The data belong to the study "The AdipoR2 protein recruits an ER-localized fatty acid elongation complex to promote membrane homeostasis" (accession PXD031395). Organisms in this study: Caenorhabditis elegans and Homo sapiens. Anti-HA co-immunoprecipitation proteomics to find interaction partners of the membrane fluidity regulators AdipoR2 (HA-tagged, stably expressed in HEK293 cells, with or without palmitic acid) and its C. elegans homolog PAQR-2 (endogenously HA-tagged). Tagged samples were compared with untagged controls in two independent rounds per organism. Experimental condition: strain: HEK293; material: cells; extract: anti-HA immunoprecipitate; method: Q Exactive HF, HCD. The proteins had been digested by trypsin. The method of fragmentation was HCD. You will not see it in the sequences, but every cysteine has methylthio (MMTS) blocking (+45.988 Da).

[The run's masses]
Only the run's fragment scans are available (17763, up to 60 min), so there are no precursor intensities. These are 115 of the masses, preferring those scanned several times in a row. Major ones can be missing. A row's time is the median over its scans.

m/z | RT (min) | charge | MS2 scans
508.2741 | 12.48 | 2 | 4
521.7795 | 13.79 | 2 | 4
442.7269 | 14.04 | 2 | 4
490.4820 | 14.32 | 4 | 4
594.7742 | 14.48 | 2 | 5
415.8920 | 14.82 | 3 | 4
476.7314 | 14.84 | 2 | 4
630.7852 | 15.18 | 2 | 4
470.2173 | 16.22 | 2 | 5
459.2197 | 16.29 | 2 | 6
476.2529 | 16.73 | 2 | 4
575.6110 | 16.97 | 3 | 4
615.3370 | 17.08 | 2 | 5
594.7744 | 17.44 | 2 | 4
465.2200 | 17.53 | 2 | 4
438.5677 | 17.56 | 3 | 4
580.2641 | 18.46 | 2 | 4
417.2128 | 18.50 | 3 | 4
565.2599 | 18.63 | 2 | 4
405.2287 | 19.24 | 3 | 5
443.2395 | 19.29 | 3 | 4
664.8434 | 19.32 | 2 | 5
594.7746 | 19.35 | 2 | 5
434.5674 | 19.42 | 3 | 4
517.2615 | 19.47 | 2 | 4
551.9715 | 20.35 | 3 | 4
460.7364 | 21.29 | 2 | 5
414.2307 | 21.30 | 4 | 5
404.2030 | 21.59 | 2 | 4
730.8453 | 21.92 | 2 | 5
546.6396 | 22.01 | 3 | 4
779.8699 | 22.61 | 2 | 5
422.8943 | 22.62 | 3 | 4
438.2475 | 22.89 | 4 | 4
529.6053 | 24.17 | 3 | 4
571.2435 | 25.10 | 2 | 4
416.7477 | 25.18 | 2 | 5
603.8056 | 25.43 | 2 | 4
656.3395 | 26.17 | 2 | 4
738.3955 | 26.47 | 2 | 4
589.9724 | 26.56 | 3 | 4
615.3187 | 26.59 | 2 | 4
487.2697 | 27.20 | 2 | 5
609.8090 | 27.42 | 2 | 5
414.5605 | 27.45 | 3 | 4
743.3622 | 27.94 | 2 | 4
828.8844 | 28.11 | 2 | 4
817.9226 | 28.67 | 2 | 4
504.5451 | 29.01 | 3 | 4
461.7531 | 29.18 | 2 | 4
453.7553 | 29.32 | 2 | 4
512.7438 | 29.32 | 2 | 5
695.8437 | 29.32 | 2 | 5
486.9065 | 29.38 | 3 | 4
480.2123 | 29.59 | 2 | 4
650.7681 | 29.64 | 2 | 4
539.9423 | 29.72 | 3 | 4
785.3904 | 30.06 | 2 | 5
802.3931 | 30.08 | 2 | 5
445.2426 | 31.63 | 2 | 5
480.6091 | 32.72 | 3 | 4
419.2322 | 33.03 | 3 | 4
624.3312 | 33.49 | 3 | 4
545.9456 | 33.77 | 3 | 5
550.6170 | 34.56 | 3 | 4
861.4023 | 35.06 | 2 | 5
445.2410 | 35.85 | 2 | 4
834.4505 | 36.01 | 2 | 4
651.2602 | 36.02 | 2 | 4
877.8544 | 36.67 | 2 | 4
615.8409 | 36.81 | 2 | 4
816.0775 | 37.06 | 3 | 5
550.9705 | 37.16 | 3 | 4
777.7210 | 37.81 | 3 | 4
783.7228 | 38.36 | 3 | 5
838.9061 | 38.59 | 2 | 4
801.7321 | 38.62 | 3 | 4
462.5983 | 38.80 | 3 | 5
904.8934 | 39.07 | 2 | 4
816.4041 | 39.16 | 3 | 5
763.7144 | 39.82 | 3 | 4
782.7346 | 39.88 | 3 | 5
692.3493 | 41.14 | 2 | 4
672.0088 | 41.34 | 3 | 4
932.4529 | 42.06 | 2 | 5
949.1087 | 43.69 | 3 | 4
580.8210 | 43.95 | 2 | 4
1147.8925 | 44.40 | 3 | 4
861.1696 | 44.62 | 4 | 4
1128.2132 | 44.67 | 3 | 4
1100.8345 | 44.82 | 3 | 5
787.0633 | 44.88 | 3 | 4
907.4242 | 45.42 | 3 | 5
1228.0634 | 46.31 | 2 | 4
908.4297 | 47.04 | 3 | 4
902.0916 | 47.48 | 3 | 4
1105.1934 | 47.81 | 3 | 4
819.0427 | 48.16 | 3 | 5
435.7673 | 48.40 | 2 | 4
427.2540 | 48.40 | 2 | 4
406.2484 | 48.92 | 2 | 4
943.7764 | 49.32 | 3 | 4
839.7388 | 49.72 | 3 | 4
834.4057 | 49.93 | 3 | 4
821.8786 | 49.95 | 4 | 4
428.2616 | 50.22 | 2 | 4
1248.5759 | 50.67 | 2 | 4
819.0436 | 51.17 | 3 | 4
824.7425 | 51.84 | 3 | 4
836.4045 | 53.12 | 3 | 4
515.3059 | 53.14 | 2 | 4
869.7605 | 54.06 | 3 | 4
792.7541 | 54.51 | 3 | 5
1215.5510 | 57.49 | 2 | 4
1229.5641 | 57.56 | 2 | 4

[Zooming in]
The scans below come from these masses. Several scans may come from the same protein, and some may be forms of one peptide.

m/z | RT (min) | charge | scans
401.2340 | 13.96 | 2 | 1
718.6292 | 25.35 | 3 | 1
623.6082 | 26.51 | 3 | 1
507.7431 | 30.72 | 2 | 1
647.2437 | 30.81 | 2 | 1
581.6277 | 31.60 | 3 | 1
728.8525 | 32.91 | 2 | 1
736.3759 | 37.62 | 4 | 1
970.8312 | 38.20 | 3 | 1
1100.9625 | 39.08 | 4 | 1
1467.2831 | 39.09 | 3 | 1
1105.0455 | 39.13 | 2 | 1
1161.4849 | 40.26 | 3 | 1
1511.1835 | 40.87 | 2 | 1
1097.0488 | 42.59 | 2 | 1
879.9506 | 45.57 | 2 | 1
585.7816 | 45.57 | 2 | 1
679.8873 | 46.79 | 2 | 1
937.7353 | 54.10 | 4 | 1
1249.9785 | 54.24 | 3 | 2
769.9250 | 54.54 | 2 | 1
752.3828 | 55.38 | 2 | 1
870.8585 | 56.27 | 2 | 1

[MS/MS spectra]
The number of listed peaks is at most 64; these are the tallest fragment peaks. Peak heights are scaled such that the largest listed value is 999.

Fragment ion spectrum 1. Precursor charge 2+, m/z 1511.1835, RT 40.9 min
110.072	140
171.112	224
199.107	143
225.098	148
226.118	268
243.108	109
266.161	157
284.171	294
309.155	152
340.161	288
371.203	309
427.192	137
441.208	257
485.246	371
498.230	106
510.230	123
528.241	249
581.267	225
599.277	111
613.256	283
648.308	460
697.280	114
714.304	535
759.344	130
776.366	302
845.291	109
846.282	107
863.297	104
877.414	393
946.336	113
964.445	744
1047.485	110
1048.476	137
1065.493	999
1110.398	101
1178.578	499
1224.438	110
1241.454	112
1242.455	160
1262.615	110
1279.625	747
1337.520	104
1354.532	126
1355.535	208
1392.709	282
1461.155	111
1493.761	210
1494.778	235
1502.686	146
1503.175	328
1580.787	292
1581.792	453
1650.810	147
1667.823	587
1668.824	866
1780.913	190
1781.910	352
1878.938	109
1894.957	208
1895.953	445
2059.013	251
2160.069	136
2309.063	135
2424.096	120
First choice: TPQNSADCTYNLSSTLTLTSTQYNSHK, probability 99%
What each peak is: 110.072 -> H immonium, 171.112 -> a2, 199.107 -> b2, 225.098 -> int(SH), 226.118 -> int(PQ), 243.108 -> int(QN), 266.161 -> y2-18, 284.171 -> y2, 309.155 -> b3-18, 340.161 -> int(PQN), 371.203 -> y3, 427.192 -> int(PQNS), 441.208 -> b4, 485.246 -> y4, 498.230 -> int(PQNSA), 510.230 -> b5-18, 528.241 -> b5, 581.267 -> b6-18, 599.277 -> b6, 613.256 -> int(PQNSAD), 648.308 -> y5, 697.280 -> b7-17, 714.304 -> b7, 759.344 -> y6-17, 776.366 -> y6, 845.291 -> b8-18, 863.297 -> b8, 877.414 -> y7, 946.336 -> b9-18, 964.445 -> y8, 1047.485 -> y9-18, 1048.476 -> y9-17, 1065.493 -> y9, 1178.578 -> y10, 1224.438 -> b11-17, 1241.454 -> b11, 1242.455 -> b11 iso1, 1279.625 -> y11, 1337.520 -> b12-17, 1354.532 -> b12, 1355.535 -> b12 iso1, 1392.709 -> y12, 1493.761 -> y13, 1580.787 -> y14, 1581.792 -> y14 iso1, 1667.823 -> y15, 1668.824 -> y15 iso1, 1780.913 -> y16, 1781.910 -> y16 iso1, 1894.957 -> y17, 1895.953 -> y17 iso1

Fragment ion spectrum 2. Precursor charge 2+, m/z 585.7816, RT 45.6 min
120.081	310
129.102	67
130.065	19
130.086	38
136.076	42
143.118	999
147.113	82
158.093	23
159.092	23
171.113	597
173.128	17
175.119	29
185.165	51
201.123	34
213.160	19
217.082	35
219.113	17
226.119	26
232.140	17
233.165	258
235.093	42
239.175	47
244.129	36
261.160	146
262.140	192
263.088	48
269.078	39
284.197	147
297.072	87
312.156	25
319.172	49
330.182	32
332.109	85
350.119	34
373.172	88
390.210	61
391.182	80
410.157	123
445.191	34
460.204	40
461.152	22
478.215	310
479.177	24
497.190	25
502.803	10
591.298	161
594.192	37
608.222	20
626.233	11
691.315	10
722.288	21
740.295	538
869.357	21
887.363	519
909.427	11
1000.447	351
First choice: AVLFCLSEDK, probability 99%
Source protein: Cofilin-1 (CFL1, P23528)
What each peak is: 120.081 -> F immonium, 129.102 -> y1-18, 130.086 -> y1-17, 143.118 -> a2, 147.113 -> y1, 171.113 -> b2, 173.128 -> int(LS-28), 185.165 -> int(VL-28), 201.123 -> int(LS), 213.160 -> int(VL), 217.082 -> int(SE), 233.165 -> int(LF-28), 235.093 -> int(CL-28), 244.129 -> y2-18, 261.160 -> int(LF), 262.140 -> y2, 263.088 -> int(CL), 269.078 -> int(FC-28), 284.197 -> b3, 297.072 -> int(FC), 332.109 -> int(SED), 350.119 -> int(CLS), 373.172 -> y3-18, 391.182 -> y3, 410.157 -> int(LFC), 445.191 -> int(LSED), 460.204 -> y4-18, 478.215 -> y4, 497.190 -> int(FCLS), 591.298 -> y5, 722.288 -> y6-18, 740.295 -> y6, 869.357 -> y7-18, 887.363 -> y7, 909.427 -> b8, 1000.447 -> y8

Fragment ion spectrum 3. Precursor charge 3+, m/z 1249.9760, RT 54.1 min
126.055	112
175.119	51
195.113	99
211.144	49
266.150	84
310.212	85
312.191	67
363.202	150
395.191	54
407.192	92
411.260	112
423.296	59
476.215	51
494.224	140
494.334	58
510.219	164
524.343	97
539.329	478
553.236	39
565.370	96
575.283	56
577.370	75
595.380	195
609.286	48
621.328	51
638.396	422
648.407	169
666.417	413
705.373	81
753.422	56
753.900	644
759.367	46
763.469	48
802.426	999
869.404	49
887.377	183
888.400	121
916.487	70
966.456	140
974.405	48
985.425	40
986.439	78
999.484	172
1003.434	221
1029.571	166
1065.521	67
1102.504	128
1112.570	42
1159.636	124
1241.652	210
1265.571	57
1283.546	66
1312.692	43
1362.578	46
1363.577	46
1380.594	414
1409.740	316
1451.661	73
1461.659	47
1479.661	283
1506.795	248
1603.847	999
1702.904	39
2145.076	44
First choice: TPLVLAAPPPDSPPAEDVYDVPPPAPDLYDVPPGLR, probability 99%
Source protein: Breast cancer anti-estrogen resistance protein 1 (BCAR1, P56945)
What each peak is: 175.119 -> y1, 195.113 -> int(PP), 211.144 -> int(PL), 266.150 -> int(APP), 310.212 -> int(PLV), 312.191 -> b3, 363.202 -> int(APPP), 395.191 -> int(PPAE), 407.192 -> int(PPPD), 411.260 -> b4, 423.296 -> int(PLVL), 494.224 -> int(PPPDS), 494.334 -> int(PLVLA), 510.219 -> int(PPAED), 524.343 -> b5, 539.329 -> y5, 565.370 -> int(PLVLAA), 575.283 -> int(PPPAPD), 577.370 -> b6-18, 595.380 -> b6, 609.286 -> int(PPAEDV), 621.328 -> y11^2+, 638.396 -> y6, 648.407 -> b7-18, 666.417 -> b7, 705.373 -> y13^2+, 753.422 -> y7, 753.900 -> y14^2+, 763.469 -> b8, 802.426 -> y15^2+, 916.487 -> y8, 1029.571 -> y9, 1159.636 -> b12, 1241.652 -> y11, 1312.692 -> y12, 1409.740 -> y13, 1506.795 -> y14, 1603.847 -> y15, 1702.904 -> y16, 2145.076 -> b21

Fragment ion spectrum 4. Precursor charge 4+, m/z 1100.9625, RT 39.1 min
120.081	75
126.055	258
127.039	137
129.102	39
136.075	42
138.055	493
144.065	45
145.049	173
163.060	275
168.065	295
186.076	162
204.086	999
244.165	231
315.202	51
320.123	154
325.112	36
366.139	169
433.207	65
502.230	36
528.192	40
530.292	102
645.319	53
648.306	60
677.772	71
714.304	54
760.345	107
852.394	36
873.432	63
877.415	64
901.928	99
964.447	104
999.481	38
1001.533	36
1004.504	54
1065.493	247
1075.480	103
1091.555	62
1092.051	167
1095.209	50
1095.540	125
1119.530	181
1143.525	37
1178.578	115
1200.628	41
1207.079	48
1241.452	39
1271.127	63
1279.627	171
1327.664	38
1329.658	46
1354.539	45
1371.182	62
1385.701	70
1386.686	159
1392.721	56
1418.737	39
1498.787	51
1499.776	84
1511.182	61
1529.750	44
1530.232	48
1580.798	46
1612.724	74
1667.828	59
First choice: TPQNSADCTYN[+1378.4757]LSSTLTLTSTQYNSHK via the M+1 peak, probability 90%
What each peak is: 129.102 -> y1-18, 136.075 -> Y immonium, 138.055 -> HexNAc fragment, 144.065 -> HexNAc fragment, 168.065 -> HexNAc-2H2O, 186.076 -> HexNAc-H2O, 204.086 -> HexNAc, 366.139 -> HexHexNAc, 528.192 -> Hex2HexNAc, 648.306 -> y5, 714.304 -> b7, 877.415 -> y7, 964.447 -> y8, 1065.493 -> y9, 1075.480 -> Y1^3+, 1178.578 -> y10, 1241.452 -> b11, 1279.627 -> y11, 1354.539 -> b12, 1392.721 -> y12, 1511.182 -> Y0^2+, 1580.798 -> y14, 1612.724 -> Y1^2+, 1667.828 -> y15

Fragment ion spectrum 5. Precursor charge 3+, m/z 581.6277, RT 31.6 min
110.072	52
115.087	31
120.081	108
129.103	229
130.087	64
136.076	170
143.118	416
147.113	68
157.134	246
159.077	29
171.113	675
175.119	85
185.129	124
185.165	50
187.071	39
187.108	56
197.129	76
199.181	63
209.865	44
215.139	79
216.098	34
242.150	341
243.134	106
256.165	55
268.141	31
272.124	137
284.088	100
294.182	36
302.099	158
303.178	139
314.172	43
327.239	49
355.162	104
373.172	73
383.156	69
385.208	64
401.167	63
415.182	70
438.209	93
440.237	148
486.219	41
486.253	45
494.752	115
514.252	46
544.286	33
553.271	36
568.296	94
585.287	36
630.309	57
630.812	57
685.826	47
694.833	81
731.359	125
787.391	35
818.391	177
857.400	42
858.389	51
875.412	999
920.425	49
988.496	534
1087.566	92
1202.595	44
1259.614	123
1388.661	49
First choice: none found

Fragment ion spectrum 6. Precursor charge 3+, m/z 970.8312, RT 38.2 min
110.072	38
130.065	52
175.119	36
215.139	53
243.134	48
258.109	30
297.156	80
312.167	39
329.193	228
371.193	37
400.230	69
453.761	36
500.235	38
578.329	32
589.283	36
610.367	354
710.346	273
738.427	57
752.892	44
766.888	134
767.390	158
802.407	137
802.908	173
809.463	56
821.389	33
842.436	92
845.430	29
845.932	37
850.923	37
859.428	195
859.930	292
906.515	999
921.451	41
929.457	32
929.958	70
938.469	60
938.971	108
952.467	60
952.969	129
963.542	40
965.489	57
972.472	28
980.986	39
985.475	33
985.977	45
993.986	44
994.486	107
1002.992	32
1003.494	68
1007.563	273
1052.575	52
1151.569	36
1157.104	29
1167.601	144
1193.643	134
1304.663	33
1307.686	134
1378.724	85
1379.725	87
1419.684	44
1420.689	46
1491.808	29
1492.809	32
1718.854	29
First choice: LEQEVSRPIDHDLANWTPAQPLAPGR, probability 99%
Source protein: Breast cancer anti-estrogen resistance protein 1 (BCAR1, P56945)
What each peak is: 110.072 -> H immonium, 175.119 -> y1, 215.139 -> a2, 243.134 -> b2, 258.109 -> int(EQ), 297.156 -> int(PAQ), 312.167 -> y3-17, 329.193 -> y3, 371.193 -> b3, 400.230 -> y4, 453.761 -> y9^2+, 500.235 -> b4, 578.329 -> int(PAQPLA), 610.367 -> y6, 710.346 -> b12^2+, 738.427 -> y7, 766.888 -> b13^2+, 767.390 -> b13^2+ iso1, 802.407 -> b14^2+, 802.908 -> b14^2+ iso1, 809.463 -> y8, 842.436 -> b7, 850.923 -> b15-17^2+, 859.428 -> b15^2+, 859.930 -> b15^2+ iso1, 906.515 -> y9, 921.451 -> y17-17^2+, 929.958 -> y17^2+, 952.467 -> b16^2+, 952.969 -> b16^2+ iso1, 993.986 -> b17-18^2+, 994.486 -> b17-17^2+, 1002.992 -> b17^2+, 1003.494 -> b17^2+ iso1, 1007.563 -> y10, 1052.575 -> b9, 1167.601 -> b10, 1193.643 -> y11, 1304.663 -> b11, 1307.686 -> y12, 1378.724 -> y13, 1379.725 -> y13 iso1, 1419.684 -> b12, 1420.689 -> b12 iso1, 1491.808 -> y14, 1492.809 -> y14 iso1

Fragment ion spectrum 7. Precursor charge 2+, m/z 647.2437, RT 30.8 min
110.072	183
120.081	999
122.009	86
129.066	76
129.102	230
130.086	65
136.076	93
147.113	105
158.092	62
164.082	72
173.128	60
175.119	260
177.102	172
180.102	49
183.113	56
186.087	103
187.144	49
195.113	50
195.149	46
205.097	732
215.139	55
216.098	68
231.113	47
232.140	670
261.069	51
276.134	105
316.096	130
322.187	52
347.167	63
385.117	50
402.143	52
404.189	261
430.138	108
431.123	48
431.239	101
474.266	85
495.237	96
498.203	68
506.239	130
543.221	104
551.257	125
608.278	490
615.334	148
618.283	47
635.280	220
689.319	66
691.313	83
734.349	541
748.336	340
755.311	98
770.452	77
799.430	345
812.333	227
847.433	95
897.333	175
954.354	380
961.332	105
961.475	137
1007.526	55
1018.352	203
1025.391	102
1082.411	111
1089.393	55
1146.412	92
First choice: FGAGCGM[+15.9949]GFGDGR, probability 99%
Source protein: Keratin, type II cuticular Hb4 (KRT84, Q9NSB2) (or a close relative), a common contaminant
What each peak is: 120.081 -> F immonium, 129.066 -> int(GA), 158.092 -> y1-17, 175.119 -> y1, 177.102 -> a2, 186.087 -> int(GAG), 205.097 -> b2, 232.140 -> y2, 276.134 -> b3, 347.167 -> y3, 404.189 -> y4, 551.257 -> y5, 608.278 -> y6, 691.313 -> y7-64, 748.336 -> y8-64, 755.311 -> y7, 812.333 -> y8, 897.333 -> y9-64, 954.354 -> y10-64, 961.332 -> y9, 1018.352 -> y10, 1025.391 -> y11-64, 1082.411 -> y12-64, 1089.393 -> y11, 1146.412 -> y12

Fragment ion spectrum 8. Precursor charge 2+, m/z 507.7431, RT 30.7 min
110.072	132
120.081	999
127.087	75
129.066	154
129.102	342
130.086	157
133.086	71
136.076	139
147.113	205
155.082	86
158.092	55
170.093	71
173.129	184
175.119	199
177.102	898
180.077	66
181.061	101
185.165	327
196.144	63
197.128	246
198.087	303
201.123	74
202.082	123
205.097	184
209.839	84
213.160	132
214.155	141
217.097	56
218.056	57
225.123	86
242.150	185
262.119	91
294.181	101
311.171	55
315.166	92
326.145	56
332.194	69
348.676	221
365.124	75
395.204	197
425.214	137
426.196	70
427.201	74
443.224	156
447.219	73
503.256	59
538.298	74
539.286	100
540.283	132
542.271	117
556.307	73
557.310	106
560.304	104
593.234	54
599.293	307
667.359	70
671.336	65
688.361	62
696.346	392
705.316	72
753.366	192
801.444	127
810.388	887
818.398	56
First choice: GFGGPGFGYR, probability 99%
Source protein: Keratin, type II cuticular Hb4 (KRT84, Q9NSB2) (or a close relative), a common contaminant
What each peak is: 120.081 -> F immonium, 127.087 -> int(GP-28), 136.076 -> Y immonium, 155.082 -> int(GP), 158.092 -> y1-17, 175.119 -> y1, 177.102 -> a2, 205.097 -> b2, 262.119 -> b3, 348.676 -> y6^2+, 395.204 -> y3, 542.271 -> y4, 599.293 -> y5, 696.346 -> y6, 753.366 -> y7, 810.388 -> y8

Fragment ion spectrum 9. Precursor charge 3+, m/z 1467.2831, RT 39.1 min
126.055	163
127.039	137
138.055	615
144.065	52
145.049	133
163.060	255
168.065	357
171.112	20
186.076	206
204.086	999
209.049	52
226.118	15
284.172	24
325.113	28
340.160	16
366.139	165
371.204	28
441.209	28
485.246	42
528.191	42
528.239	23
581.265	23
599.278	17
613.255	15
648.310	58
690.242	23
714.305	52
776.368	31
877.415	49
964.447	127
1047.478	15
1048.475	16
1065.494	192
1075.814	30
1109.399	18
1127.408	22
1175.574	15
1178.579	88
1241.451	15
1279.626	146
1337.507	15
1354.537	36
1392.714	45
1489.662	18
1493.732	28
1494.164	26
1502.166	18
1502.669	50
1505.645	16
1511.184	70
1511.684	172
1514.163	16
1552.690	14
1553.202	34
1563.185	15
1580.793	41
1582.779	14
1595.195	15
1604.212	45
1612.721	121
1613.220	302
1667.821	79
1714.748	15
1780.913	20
First choice: TPQNSADCTYN[+1378.4757]LSSTLTLTSTQYNSHK, probability 90%
What each peak is: 138.055 -> HexNAc fragment, 144.065 -> HexNAc fragment, 168.065 -> HexNAc-2H2O, 171.112 -> a2, 186.076 -> HexNAc-H2O, 204.086 -> HexNAc, 226.118 -> int(PQ), 284.172 -> y2, 340.160 -> int(PQN), 366.139 -> HexHexNAc, 371.204 -> y3, 441.209 -> b4, 485.246 -> y4, 528.191 -> Hex2HexNAc, 528.239 -> b5, 581.265 -> b6-18, 599.278 -> b6, 613.255 -> int(PQNSAD), 648.310 -> y5, 714.305 -> b7, 776.368 -> y6, 877.415 -> y7, 964.447 -> y8, 1047.478 -> y9-18, 1048.475 -> y9-17, 1065.494 -> y9, 1109.399 -> b10-18, 1127.408 -> b10, 1178.579 -> y10, 1241.451 -> b11, 1279.626 -> y11, 1337.507 -> b12-17, 1354.537 -> b12, 1392.714 -> y12, 1511.184 -> Y0^2+, 1511.684 -> Y0^2+ iso1, 1580.793 -> y14, 1612.721 -> Y1^2+, 1613.220 -> Y1^2+ iso1, 1667.821 -> y15, 1780.913 -> y16

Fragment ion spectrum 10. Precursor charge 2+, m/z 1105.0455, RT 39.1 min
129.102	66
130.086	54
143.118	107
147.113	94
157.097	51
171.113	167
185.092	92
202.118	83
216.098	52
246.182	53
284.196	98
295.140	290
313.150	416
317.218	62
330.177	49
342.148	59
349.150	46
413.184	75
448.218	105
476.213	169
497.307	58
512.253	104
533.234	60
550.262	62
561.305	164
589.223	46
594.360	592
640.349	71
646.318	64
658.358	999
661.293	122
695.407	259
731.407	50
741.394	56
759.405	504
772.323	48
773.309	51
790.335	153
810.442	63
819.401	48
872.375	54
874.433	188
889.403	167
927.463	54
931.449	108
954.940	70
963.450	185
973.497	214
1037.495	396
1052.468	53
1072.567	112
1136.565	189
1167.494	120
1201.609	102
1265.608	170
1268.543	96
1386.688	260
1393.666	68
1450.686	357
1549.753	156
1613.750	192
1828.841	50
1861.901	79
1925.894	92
First choice: GLLPSQYGQEVYDTPPM[+15.9949]AVK, probability 99%
Source protein: Breast cancer anti-estrogen resistance protein 1 (BCAR1, P56945)
What each peak is: 129.102 -> y1-18, 130.086 -> y1-17, 143.118 -> a2, 147.113 -> y1, 157.097 -> int(PS-28), 171.113 -> b2, 185.092 -> int(PS), 216.098 -> int(SQ), 246.182 -> y2, 284.196 -> b3, 295.140 -> int(PSQ-18), 313.150 -> int(PSQ), 317.218 -> y3, 342.148 -> int(PPM[+15.9949]), 349.150 -> int(QYG), 413.184 -> int(PPM[+15.9949]A), 476.213 -> int(PSQY), 497.307 -> y5-64, 512.253 -> int(PPM[+15.9949]AV), 533.234 -> int(PSQYG), 561.305 -> y5, 594.360 -> y6-64, 658.358 -> y6, 661.293 -> int(PSQYGQ), 695.407 -> y7-64, 731.407 -> a7, 741.394 -> b7-18, 759.405 -> b7, 874.433 -> y8, 927.463 -> b9-17, 931.449 -> y17-64^2+, 954.940 -> y17-17^2+, 963.450 -> y17^2+, 973.497 -> y9-64, 1037.495 -> y9, 1072.567 -> y10-64, 1136.565 -> y10, 1201.609 -> y11-64, 1265.608 -> y11, 1386.688 -> y13-64, 1393.666 -> y12, 1450.686 -> b13, 1549.753 -> y14-64, 1613.750 -> y14, 1828.841 -> y16, 1861.901 -> y17-64, 1925.894 -> y17

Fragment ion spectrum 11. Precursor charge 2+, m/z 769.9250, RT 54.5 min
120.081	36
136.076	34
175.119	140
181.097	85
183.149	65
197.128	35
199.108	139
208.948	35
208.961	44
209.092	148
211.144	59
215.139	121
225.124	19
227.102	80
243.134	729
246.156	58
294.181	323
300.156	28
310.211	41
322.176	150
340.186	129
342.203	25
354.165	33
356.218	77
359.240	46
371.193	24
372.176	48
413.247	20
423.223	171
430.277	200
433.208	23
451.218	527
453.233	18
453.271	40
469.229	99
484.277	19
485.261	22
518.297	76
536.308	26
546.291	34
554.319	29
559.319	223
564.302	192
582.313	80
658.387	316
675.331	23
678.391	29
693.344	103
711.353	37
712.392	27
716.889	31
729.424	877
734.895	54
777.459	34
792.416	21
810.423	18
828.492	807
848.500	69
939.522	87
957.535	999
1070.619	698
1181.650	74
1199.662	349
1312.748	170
First choice: EPLELEVAVEALAR, probability 99%
Source protein: Breast cancer anti-estrogen resistance protein 1 (BCAR1, P56945)
What each peak is: 175.119 -> y1, 183.149 -> int(PL-28), 199.108 -> a2, 209.092 -> b2-18, 211.144 -> int(PL), 215.139 -> int(LE-28), 225.124 -> int(LE-18), 227.102 -> b2, 243.134 -> int(LE), 246.156 -> y2, 300.156 -> int(EVA), 322.176 -> b3-18, 340.186 -> b3, 342.203 -> int(LEV), 354.165 -> int(ELE-18), 356.218 -> int(LEL), 359.240 -> y3, 371.193 -> int(AVEA), 372.176 -> int(ELE), 413.247 -> y4-17, 430.277 -> y4, 451.218 -> b4-18, 453.271 -> int(PLEL), 469.229 -> b4, 485.261 -> int(LELE), 554.319 -> a5, 559.319 -> y5, 564.302 -> b5-18, 582.313 -> b5, 658.387 -> y6, 693.344 -> b6-18, 711.353 -> b6, 712.392 -> y7-17, 729.424 -> y7, 792.416 -> b7-18, 810.423 -> b7, 828.492 -> y8, 939.522 -> y9-18, 957.535 -> y9, 1070.619 -> y10, 1181.650 -> y11-18, 1199.662 -> y11, 1312.748 -> y12

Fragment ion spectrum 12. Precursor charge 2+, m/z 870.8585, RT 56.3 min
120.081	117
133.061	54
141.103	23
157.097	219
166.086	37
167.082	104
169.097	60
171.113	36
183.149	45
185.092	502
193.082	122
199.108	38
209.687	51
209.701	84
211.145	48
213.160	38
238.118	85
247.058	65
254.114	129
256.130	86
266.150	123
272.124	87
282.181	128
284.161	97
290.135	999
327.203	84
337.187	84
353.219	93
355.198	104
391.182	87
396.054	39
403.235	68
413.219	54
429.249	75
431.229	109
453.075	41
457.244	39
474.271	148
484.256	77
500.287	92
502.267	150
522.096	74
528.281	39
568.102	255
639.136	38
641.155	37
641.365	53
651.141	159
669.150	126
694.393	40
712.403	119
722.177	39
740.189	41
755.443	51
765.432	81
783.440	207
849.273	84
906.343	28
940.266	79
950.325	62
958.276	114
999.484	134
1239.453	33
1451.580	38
First choice: APSVFPLAPCCGDTPSS, probability 99%
What each peak is: 120.081 -> F immonium, 141.103 -> a2, 157.097 -> int(PS-28), 167.082 -> int(PS-18), 169.097 -> b2, 171.113 -> int(TP-28), 183.149 -> int(PL-28), 185.092 -> int(PS), 193.082 -> y2, 199.108 -> int(TP), 211.145 -> int(PL), 238.118 -> b3-18, 247.058 -> int(PC), 256.130 -> b3, 266.150 -> int(PSV-18), 272.124 -> y3-18, 282.181 -> int(PLA), 284.161 -> int(PSV), 290.135 -> y3, 327.203 -> a4, 337.187 -> b4-18, 355.198 -> b4, 391.182 -> y4, 396.054 -> int(PCC), 429.249 -> int(FPLA), 431.229 -> int(PSVF), 453.075 -> int(PCCG), 474.271 -> a5, 484.256 -> b5-18, 502.267 -> b5, 528.281 -> int(PSVFP), 568.102 -> int(PCCGD), 641.365 -> int(PSVFPL), 669.150 -> int(PCCGDT), 694.393 -> b7-18, 712.403 -> b7, 755.443 -> a8, 765.432 -> b8-18, 783.440 -> b8, 940.266 -> y9-18, 958.276 -> y9, 1239.453 -> y12, 1451.580 -> b14

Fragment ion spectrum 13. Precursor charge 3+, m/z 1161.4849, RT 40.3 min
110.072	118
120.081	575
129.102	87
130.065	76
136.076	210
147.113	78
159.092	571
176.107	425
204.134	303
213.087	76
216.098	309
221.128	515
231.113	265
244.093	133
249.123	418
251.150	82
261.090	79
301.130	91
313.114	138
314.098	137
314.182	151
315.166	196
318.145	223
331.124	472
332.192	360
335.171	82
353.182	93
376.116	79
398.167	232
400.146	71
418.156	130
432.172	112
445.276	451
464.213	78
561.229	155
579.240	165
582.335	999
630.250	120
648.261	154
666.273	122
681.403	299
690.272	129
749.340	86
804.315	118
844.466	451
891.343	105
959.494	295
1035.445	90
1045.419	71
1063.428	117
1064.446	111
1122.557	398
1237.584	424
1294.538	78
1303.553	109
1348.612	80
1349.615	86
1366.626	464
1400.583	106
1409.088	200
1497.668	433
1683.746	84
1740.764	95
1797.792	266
First choice: FTSQDSPDGQYENSEGGWMEDYDYVHLQGK, probability 99%
Source protein: Breast cancer anti-estrogen resistance protein 1 (BCAR1, P56945)
What each peak is: 110.072 -> H immonium, 120.081 -> F immonium, 129.102 -> y1-18, 136.076 -> Y immonium, 147.113 -> y1, 159.092 -> W immonium, 204.134 -> y2, 213.087 -> int(PD), 216.098 -> int(SQ), 221.128 -> a2, 231.113 -> b2-18, 244.093 -> int(QD), 249.123 -> b2, 251.150 -> int(HL), 261.090 -> int(ME), 301.130 -> int(GGW), 313.114 -> int(SQD-18), 314.182 -> y3-18, 315.166 -> y3-17, 318.145 -> b3-18, 331.124 -> int(SQD), 332.192 -> y3, 376.116 -> int(MED), 398.167 -> int(PDGQ), 418.156 -> int(SQDS), 432.172 -> int(TSQD), 445.276 -> y4, 464.213 -> b4, 561.229 -> b5-18, 579.240 -> b5, 582.335 -> y5, 648.261 -> b6-18, 666.273 -> b6, 681.403 -> y6, 690.272 -> int(PDGQYE), 749.340 -> y12^2+, 844.466 -> y7, 959.494 -> y8, 1045.419 -> b10-18, 1063.428 -> b10, 1122.557 -> y9, 1237.584 -> y10, 1294.538 -> y22-17^2+, 1348.612 -> y11-18, 1349.615 -> y11-18 iso1, 1366.626 -> y11, 1400.583 -> y24-17^2+, 1409.088 -> y24^2+, 1497.668 -> y12, 1683.746 -> y13, 1740.764 -> y14, 1797.792 -> y15

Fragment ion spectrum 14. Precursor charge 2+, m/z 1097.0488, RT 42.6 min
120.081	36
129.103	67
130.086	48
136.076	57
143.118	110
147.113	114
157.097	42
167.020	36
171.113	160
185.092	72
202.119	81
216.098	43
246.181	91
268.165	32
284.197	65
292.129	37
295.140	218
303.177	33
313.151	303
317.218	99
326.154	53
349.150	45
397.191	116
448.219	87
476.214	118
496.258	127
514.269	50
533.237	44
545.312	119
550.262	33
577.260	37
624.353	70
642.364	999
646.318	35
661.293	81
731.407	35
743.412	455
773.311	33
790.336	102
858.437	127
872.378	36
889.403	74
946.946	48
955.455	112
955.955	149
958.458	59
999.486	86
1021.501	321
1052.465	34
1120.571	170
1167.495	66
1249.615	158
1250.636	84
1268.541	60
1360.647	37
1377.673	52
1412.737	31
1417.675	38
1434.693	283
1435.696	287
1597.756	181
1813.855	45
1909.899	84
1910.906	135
Relative to scan 10, the neutral mass is about 15.99 Da lighter. Shared peaks include scan 10's b2, b3, y1, y2 and y3. Shifted by that mass: that scan's y5 to 545.312, y6 to 642.364, y8 to 858.437, y9 to 1021.501, y10 to 1120.571.
First choice: GLLPSQYGQEVYDTPPMAVK, probability 99%
Source protein: Breast cancer anti-estrogen resistance protein 1 (BCAR1, P56945)
What each peak is: 129.103 -> y1-18, 130.086 -> y1-17, 136.076 -> Y immonium, 143.118 -> a2, 147.113 -> y1, 157.097 -> int(PS-28), 171.113 -> b2, 185.092 -> int(PS), 216.098 -> int(SQ), 246.181 -> y2, 284.197 -> b3, 292.129 -> int(QY), 295.140 -> int(PSQ-18), 313.151 -> int(PSQ), 317.218 -> y3, 326.154 -> int(PPM), 349.150 -> int(QYG), 397.191 -> int(PPMA), 476.214 -> int(PSQY), 496.258 -> int(PPMAV), 533.237 -> int(PSQYG), 545.312 -> y5, 642.364 -> y6, 661.293 -> int(PSQYGQ), 743.412 -> y7, 858.437 -> y8, 946.946 -> y17-17^2+, 955.455 -> y17^2+, 955.955 -> y17^2+ iso1, 1021.501 -> y9, 1120.571 -> y10, 1249.615 -> y11, 1360.647 -> y12-17, 1377.673 -> y12, 1417.675 -> y13-17, 1434.693 -> y13, 1435.696 -> y13 iso1, 1597.756 -> y14, 1909.899 -> y17, 1910.906 -> y17 iso1

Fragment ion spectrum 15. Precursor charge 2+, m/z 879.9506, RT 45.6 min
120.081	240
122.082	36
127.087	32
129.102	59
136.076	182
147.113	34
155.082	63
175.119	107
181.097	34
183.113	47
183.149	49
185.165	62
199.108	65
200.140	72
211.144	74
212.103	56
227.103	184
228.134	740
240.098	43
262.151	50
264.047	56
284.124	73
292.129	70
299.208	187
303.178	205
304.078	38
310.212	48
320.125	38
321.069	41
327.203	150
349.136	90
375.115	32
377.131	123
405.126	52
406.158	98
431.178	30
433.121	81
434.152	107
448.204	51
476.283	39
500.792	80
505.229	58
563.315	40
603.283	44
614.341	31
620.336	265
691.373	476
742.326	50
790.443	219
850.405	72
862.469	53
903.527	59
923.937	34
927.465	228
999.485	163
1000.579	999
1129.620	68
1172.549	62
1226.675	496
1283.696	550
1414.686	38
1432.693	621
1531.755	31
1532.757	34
First choice: GGLVCGPEPLVAGSTLSR, probability 99%
Source protein: Keratin, type II cuticular Hb4 (KRT84, Q9NSB2) (or a close relative), a common contaminant
What each peak is: 127.087 -> int(GP-28), 155.082 -> int(GP), 175.119 -> y1, 183.149 -> int(PL-28), 199.108 -> int(PE-28), 200.140 -> a3, 211.144 -> int(PL), 227.103 -> int(PE), 228.134 -> b3, 262.151 -> y2, 284.124 -> int(GPE), 299.208 -> a4, 304.078 -> int(CGP), 310.212 -> int(PLV), 327.203 -> b4, 433.121 -> int(CGPE), 476.283 -> y4, 500.792 -> y10^2+, 563.315 -> y5, 620.336 -> y6, 691.373 -> y7, 790.443 -> y8, 903.527 -> y9, 1000.579 -> y10, 1129.620 -> y11, 1226.675 -> y12, 1283.696 -> y13, 1414.686 -> y14-18, 1432.693 -> y14, 1531.755 -> y15, 1532.757 -> y15 iso1

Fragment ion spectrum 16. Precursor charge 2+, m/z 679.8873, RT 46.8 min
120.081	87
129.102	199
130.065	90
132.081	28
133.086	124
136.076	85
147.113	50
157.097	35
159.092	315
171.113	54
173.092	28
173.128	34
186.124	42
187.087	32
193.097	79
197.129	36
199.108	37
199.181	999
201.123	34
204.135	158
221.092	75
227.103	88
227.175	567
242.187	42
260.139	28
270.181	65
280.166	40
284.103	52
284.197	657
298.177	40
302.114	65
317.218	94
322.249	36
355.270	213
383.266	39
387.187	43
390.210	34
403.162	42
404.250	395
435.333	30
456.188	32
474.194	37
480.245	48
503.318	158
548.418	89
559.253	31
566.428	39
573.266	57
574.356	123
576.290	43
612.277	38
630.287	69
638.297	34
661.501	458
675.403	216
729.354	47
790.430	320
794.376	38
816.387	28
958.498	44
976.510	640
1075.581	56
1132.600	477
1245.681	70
First choice: ILGVWDTAVSLGK, probability 99%
Source protein: Retroviral-like aspartic protease 1 (ASPRV1, Q53RT3)
What each peak is: 129.102 -> y1-18, 147.113 -> y1, 157.097 -> int(GV), 159.092 -> W immonium, 171.113 -> int(LG), 173.092 -> int(TA), 173.128 -> int(SL-28), 186.124 -> y2-18, 199.181 -> a2, 201.123 -> int(SL), 204.135 -> y2, 227.175 -> b2, 270.181 -> int(LGV), 284.197 -> b3, 302.114 -> int(WD), 317.218 -> y3, 355.270 -> a4, 383.266 -> b4, 387.187 -> int(DTAV), 403.162 -> int(WDT), 404.250 -> y4, 480.245 -> y9-17^2+, 503.318 -> y5, 574.356 -> y6, 675.403 -> y7, 790.430 -> y8, 958.498 -> y9-18, 976.510 -> y9, 1075.581 -> y10, 1132.600 -> y11, 1245.681 -> y12

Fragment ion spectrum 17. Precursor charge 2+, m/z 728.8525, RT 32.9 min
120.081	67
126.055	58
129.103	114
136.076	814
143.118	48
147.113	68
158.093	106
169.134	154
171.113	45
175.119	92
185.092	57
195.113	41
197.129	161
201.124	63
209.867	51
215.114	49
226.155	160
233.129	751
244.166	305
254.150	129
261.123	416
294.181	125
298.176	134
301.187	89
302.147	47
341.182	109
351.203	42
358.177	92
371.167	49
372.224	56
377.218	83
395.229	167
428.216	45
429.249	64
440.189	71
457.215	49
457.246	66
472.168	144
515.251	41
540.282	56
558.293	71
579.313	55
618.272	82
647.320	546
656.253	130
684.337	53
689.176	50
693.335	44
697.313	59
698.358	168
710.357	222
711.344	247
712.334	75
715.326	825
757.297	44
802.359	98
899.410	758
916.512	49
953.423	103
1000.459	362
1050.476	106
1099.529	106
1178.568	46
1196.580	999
First choice: YPPVTPSPPCQPK, probability 99%
Source protein: Small proline-rich protein 2D (SPRR2D, P22532) (or a close relative)
What each peak is: 129.103 -> y1-18, 136.076 -> Y immonium, 147.113 -> y1, 169.134 -> int(PV-28), 185.092 -> int(PS), 195.113 -> int(PP), 197.129 -> int(PV), 201.124 -> int(VT), 226.155 -> y2-18, 233.129 -> a2, 244.166 -> y2, 261.123 -> b2, 294.181 -> int(PPV), 298.176 -> int(PVT), 358.177 -> b3, 372.224 -> y3, 395.229 -> int(PPVT), 429.249 -> a4, 457.246 -> b4, 472.168 -> int(PPCQ), 540.282 -> b5-18, 558.293 -> b5, 579.313 -> int(PPVTPS), 618.272 -> y5, 647.320 -> y12^2+, 656.253 -> int(PSPPCQ), 715.326 -> y6, 802.359 -> y7, 899.410 -> y8, 1000.459 -> y9, 1099.529 -> y10, 1178.568 -> y11-18, 1196.580 -> y11

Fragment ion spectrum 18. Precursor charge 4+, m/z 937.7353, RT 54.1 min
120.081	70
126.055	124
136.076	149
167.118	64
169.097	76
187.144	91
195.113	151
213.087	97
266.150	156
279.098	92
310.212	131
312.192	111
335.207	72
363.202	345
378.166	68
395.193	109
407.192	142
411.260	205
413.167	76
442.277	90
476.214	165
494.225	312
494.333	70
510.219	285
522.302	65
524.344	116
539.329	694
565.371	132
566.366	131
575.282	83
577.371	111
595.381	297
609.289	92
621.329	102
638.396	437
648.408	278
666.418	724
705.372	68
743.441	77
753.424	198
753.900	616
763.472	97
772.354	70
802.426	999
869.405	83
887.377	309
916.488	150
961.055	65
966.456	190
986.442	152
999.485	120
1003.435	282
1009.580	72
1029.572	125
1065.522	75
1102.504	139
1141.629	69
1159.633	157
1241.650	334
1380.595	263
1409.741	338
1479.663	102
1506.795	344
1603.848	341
The same neutral mass as scan 3, in a different charge state and at about the same time. Shared peaks include that scan's y11, y11^2+, y13, y13^2+, y14, y14^2+, y15 and y15^2+.
First choice: TPLVLAAPPPDSPPAEDVYDVPPPAPDLYDVPPGLR, probability 90%
Source protein: Breast cancer anti-estrogen resistance protein 1 (BCAR1, P56945)
What each peak is: 136.076 -> Y immonium, 167.118 -> int(PP-28), 169.097 -> int(AP), 195.113 -> int(PP), 213.087 -> int(PD), 266.150 -> int(APP), 279.098 -> int(YD), 310.212 -> int(PLV), 312.192 -> b3, 363.202 -> int(APPP), 378.166 -> int(DVY), 395.193 -> int(PPAE), 407.192 -> int(PPPD), 411.260 -> b4, 413.167 -> int(PAED), 442.277 -> y4, 494.225 -> int(PPPDS), 494.333 -> int(PLVLA), 510.219 -> int(PPAED), 522.302 -> y5-17, 524.344 -> b5, 539.329 -> y5, 565.371 -> int(PLVLAA), 575.282 -> int(PPPAPD), 577.371 -> b6-18, 595.381 -> b6, 609.289 -> int(PPAEDV), 621.329 -> y11^2+, 638.396 -> y6, 648.408 -> b7-18, 666.418 -> b7, 705.372 -> y13^2+, 753.424 -> y7, 753.900 -> y14^2+, 763.472 -> b8, 802.426 -> y15^2+, 916.488 -> y8, 1029.572 -> y9, 1141.629 -> b12-18, 1159.633 -> b12, 1241.650 -> y11, 1409.741 -> y13, 1506.795 -> y14, 1603.848 -> y15

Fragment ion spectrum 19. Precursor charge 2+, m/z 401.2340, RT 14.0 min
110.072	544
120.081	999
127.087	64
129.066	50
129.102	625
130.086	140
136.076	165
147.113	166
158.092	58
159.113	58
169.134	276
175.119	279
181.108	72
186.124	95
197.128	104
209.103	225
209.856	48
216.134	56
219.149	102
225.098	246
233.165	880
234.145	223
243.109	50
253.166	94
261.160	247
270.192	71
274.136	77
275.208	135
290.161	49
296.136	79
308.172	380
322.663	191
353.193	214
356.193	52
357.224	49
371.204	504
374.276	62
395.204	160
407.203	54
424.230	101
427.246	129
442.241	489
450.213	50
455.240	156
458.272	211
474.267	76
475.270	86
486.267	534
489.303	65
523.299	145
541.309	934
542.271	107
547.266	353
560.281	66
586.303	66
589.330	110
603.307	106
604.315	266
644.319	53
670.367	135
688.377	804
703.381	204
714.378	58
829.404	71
First choice: IFVAHSK, probability 99%
Source protein: Breast cancer anti-estrogen resistance protein 1 (BCAR1, P56945) (or a close relative)
What each peak is: 110.072 -> H immonium, 120.081 -> F immonium, 129.102 -> y1-18, 130.086 -> y1-17, 147.113 -> y1, 181.108 -> int(AH-28), 209.103 -> int(AH), 216.134 -> y2-18, 225.098 -> int(HS), 233.165 -> a2, 234.145 -> y2, 261.160 -> b2, 296.136 -> int(AHS), 308.172 -> int(VAH), 353.193 -> y3-18, 371.204 -> y3, 395.204 -> int(VAHS), 424.230 -> y4-18, 442.241 -> y4, 455.240 -> int(FVAH), 523.299 -> y5-18, 541.309 -> y5, 670.367 -> y6-18, 688.377 -> y6

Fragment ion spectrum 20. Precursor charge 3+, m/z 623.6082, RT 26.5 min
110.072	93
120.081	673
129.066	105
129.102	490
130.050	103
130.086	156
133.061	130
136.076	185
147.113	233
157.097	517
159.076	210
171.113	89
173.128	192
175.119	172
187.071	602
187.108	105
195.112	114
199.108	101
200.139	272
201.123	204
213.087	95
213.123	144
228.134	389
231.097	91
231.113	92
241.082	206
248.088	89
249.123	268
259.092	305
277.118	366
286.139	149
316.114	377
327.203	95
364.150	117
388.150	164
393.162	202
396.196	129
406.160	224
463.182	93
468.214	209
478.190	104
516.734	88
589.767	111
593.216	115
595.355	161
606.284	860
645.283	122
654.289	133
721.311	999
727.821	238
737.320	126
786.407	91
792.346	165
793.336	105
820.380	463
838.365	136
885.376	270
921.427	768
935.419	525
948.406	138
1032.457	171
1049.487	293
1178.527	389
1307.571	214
First choice: VGEEFEEQTVDGRPCK, probability 99%
Source protein: Cellular retinoic acid-binding protein 2 (CRABP2, P29373)
What each peak is: 120.081 -> F immonium, 129.102 -> a2, 130.086 -> y1-17, 147.113 -> y1, 157.097 -> b2, 159.076 -> int(GE-28), 173.128 -> int(TV-28), 187.071 -> int(GE), 201.123 -> int(TV), 231.097 -> int(EE-28), 241.082 -> int(EE-18), 249.123 -> int(EF-28), 259.092 -> int(EE), 277.118 -> int(EF), 286.139 -> b3, 316.114 -> int(GEE), 388.150 -> int(EEF-18), 393.162 -> y3, 406.160 -> int(EEF), 463.182 -> int(GEEF), 516.734 -> y9-17^2+, 589.767 -> y10^2+, 606.284 -> y5, 645.283 -> y11-18^2+, 654.289 -> y11^2+, 721.311 -> y6, 727.821 -> y12^2+, 792.346 -> y13^2+, 820.380 -> y7, 885.376 -> y15^2+, 921.427 -> y8, 1032.457 -> y9-17, 1049.487 -> y9, 1178.527 -> y10, 1307.571 -> y11

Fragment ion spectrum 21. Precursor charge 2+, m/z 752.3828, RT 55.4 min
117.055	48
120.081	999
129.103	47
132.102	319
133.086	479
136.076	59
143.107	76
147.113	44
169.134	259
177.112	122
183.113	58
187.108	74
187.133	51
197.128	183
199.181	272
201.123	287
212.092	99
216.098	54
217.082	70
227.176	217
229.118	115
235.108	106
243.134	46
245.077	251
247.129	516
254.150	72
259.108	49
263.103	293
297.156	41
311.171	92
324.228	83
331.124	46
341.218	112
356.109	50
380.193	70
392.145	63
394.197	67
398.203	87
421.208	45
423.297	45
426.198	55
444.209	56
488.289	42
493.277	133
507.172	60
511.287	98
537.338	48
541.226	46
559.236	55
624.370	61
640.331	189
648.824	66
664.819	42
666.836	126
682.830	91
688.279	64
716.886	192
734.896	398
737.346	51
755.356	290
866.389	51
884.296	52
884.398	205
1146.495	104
First choice: LLPVGGSLEDEFDL, probability 99%
Source protein: Retroviral-like aspartic protease 1 (ASPRV1, Q53RT3)
What each peak is: 120.081 -> F immonium, 132.102 -> y1, 199.181 -> a2, 227.176 -> b2, 229.118 -> y2-18, 247.129 -> y2, 254.150 -> int(PVG), 311.171 -> int(PVGG), 324.228 -> b3, 392.145 -> int(DEF), 394.197 -> y3, 398.203 -> int(PVGGS), 423.297 -> b4, 507.172 -> int(DEFD), 511.287 -> int(PVGGSL), 537.338 -> b6, 624.370 -> b7

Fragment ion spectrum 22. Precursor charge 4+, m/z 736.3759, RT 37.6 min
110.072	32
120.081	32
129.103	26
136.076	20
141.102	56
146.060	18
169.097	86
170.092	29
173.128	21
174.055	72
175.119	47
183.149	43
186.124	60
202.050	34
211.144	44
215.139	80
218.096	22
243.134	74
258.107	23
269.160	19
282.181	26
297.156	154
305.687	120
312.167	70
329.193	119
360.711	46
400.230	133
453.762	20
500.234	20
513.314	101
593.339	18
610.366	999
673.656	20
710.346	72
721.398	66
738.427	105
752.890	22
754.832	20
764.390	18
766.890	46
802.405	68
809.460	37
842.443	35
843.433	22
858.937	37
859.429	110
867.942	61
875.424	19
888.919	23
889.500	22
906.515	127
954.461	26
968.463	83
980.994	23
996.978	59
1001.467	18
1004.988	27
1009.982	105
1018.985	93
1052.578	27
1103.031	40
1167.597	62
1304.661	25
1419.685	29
Relative to scan 6, this peptide measures about 32.00 Da heavier. Recurring here: scan 6's y1, y3, y4, y6, y7, y8, y9 and y9^2+. Moved by the same mass, divided by the ion's charge: that scan's b16^2+ to 968.463, b17^2+ to 1018.985.
First choice: LEQEVSRPIDHDLANW[+31.9898]TPAQPLAPGR, probability 90%
Source protein: Breast cancer anti-estrogen resistance protein 1 (BCAR1, P56945)
What each peak is: 110.072 -> H immonium, 141.102 -> int(PA-28), 169.097 -> int(PA), 175.119 -> y1, 183.149 -> int(PI-28), 211.144 -> int(PI), 215.139 -> a2, 243.134 -> b2, 258.107 -> int(EQ), 282.181 -> int(PLA), 297.156 -> int(PAQ), 305.687 -> y6^2+, 312.167 -> y3-17, 329.193 -> y3, 400.230 -> y4, 453.762 -> y9^2+, 500.234 -> b4, 513.314 -> y5, 593.339 -> y6-17, 610.366 -> y6, 710.346 -> b12^2+, 721.398 -> y7-17, 738.427 -> y7, 766.890 -> b13^2+, 802.405 -> b14^2+, 809.460 -> y8, 842.443 -> b7, 859.429 -> b15^2+, 906.515 -> y9, 968.463 -> b16^2+, 1009.982 -> b17-18^2+, 1018.985 -> b17^2+, 1052.578 -> b9, 1103.031 -> b19^2+, 1167.597 -> b10, 1304.661 -> b11, 1419.685 -> b12

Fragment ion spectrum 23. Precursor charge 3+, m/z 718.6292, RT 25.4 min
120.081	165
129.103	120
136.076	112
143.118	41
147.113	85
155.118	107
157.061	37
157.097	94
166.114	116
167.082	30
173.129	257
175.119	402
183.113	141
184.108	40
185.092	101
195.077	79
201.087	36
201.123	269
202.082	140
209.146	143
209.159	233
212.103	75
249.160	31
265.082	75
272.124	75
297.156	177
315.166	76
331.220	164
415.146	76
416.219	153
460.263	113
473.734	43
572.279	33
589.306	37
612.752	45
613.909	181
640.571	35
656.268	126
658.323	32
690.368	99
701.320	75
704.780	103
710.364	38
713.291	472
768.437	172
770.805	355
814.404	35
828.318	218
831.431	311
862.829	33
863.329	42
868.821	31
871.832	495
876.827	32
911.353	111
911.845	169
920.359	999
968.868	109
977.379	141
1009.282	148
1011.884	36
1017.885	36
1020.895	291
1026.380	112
First choice: ISNPSDDNSCEDLEEERR, probability 99%
Source protein: Protein-L-isoaspartate O-methyltransferase domain-containing protein 2 (PCMTD2, Q9NV79)
What each peak is: 157.097 -> int(PS-28), 166.114 -> y2^2+, 167.082 -> int(PS-18), 173.129 -> a2, 175.119 -> y1, 183.113 -> b2-18, 184.108 -> int(NP-28), 185.092 -> int(PS), 201.123 -> b2, 202.082 -> int(SN), 212.103 -> int(NP), 297.156 -> b3-18, 315.166 -> b3, 331.220 -> y2, 415.146 -> int(PSDD), 416.219 -> y6^2+, 460.263 -> y3, 473.734 -> y7^2+, 572.279 -> y4-17, 589.306 -> y4, 612.752 -> y9^2+, 613.909 -> y15^3+, 656.268 -> y10^2+, 701.320 -> y5-17, 704.780 -> y11-17^2+, 713.291 -> y11^2+, 770.805 -> y12^2+, 814.404 -> y6-17, 828.318 -> y13^2+, 831.431 -> y6, 862.829 -> y14-18^2+, 863.329 -> y14-18^2+ iso1, 871.832 -> y14^2+, 911.353 -> y15-18^2+, 911.845 -> y15-17^2+, 920.359 -> y15^2+, 968.868 -> y16-17^2+, 977.379 -> y16^2+, 1011.884 -> y17-18^2+, 1020.895 -> y17^2+

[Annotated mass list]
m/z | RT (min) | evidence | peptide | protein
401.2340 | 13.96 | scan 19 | IFVAHSK | BCAR1 (or a close relative)
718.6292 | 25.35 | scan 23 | ISNPSDDNSCEDLEEERR | PCMTD2
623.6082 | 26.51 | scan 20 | VGEEFEEQTVDGRPCK | CRABP2
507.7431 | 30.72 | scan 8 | GFGGPGFGYR | KRT84 (or a close relative), a contaminant
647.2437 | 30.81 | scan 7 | FGAGCGM[+15.9949]GFGDGR | KRT84 (or a close relative), a contaminant
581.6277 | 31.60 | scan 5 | no label | -
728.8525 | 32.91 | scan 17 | YPPVTPSPPCQPK | SPRR2D (or a close relative)
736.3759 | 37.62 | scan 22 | LEQEVSRPIDHDLANW[+31.9898]TPAQPLAPGR | BCAR1
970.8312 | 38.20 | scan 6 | LEQEVSRPIDHDLANWTPAQPLAPGR | BCAR1
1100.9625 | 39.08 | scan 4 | TPQNSADCTYN[+1378.4757]LSSTLTLTSTQYNSHK via the M+1 peak | -
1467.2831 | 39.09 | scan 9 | TPQNSADCTYN[+1378.4757]LSSTLTLTSTQYNSHK | -
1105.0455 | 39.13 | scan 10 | GLLPSQYGQEVYDTPPM[+15.9949]AVK | BCAR1
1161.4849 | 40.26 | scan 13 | FTSQDSPDGQYENSEGGWMEDYDYVHLQGK | BCAR1
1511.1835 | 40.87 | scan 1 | TPQNSADCTYNLSSTLTLTSTQYNSHK | -
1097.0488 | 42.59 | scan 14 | GLLPSQYGQEVYDTPPMAVK | BCAR1
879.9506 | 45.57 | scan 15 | GGLVCGPEPLVAGSTLSR | KRT84 (or a close relative), a contaminant
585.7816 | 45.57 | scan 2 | AVLFCLSEDK | CFL1
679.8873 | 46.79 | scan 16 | ILGVWDTAVSLGK | ASPRV1
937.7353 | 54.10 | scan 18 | TPLVLAAPPPDSPPAEDVYDVPPPAPDLYDVPPGLR | BCAR1
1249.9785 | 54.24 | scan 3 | TPLVLAAPPPDSPPAEDVYDVPPPAPDLYDVPPGLR | BCAR1
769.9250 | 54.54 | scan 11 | EPLELEVAVEALAR | BCAR1
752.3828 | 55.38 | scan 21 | LLPVGGSLEDEFDL | ASPRV1
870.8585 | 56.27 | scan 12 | APSVFPLAPCCGDTPSS | -

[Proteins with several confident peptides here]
- Scans 3, 6, 10, 11, 13, 14, 18, 19 and 22: 6 peptides of Breast cancer anti-estrogen resistance protein 1 (BCAR1, P56945). These scans cover residues 256-275, 344-379, 452-465, 643-672, 707-732 and 777-783 of its 870 residues. 1 of the peptides could also come from a close relative.
- Scans 7, 8 and 15: 3 peptides of Keratin, type II cuticular Hb4 (KRT84, Q9NSB2), a common contaminant. These scans cover residues 79-91, 116-125 and 492-509 of its 600 residues.
- Scans 16 and 21: 2 peptides of Retroviral-like aspartic protease 1 (ASPRV1, Q53RT3). These scans cover residues 253-265 and 312-325 of its 343 residues.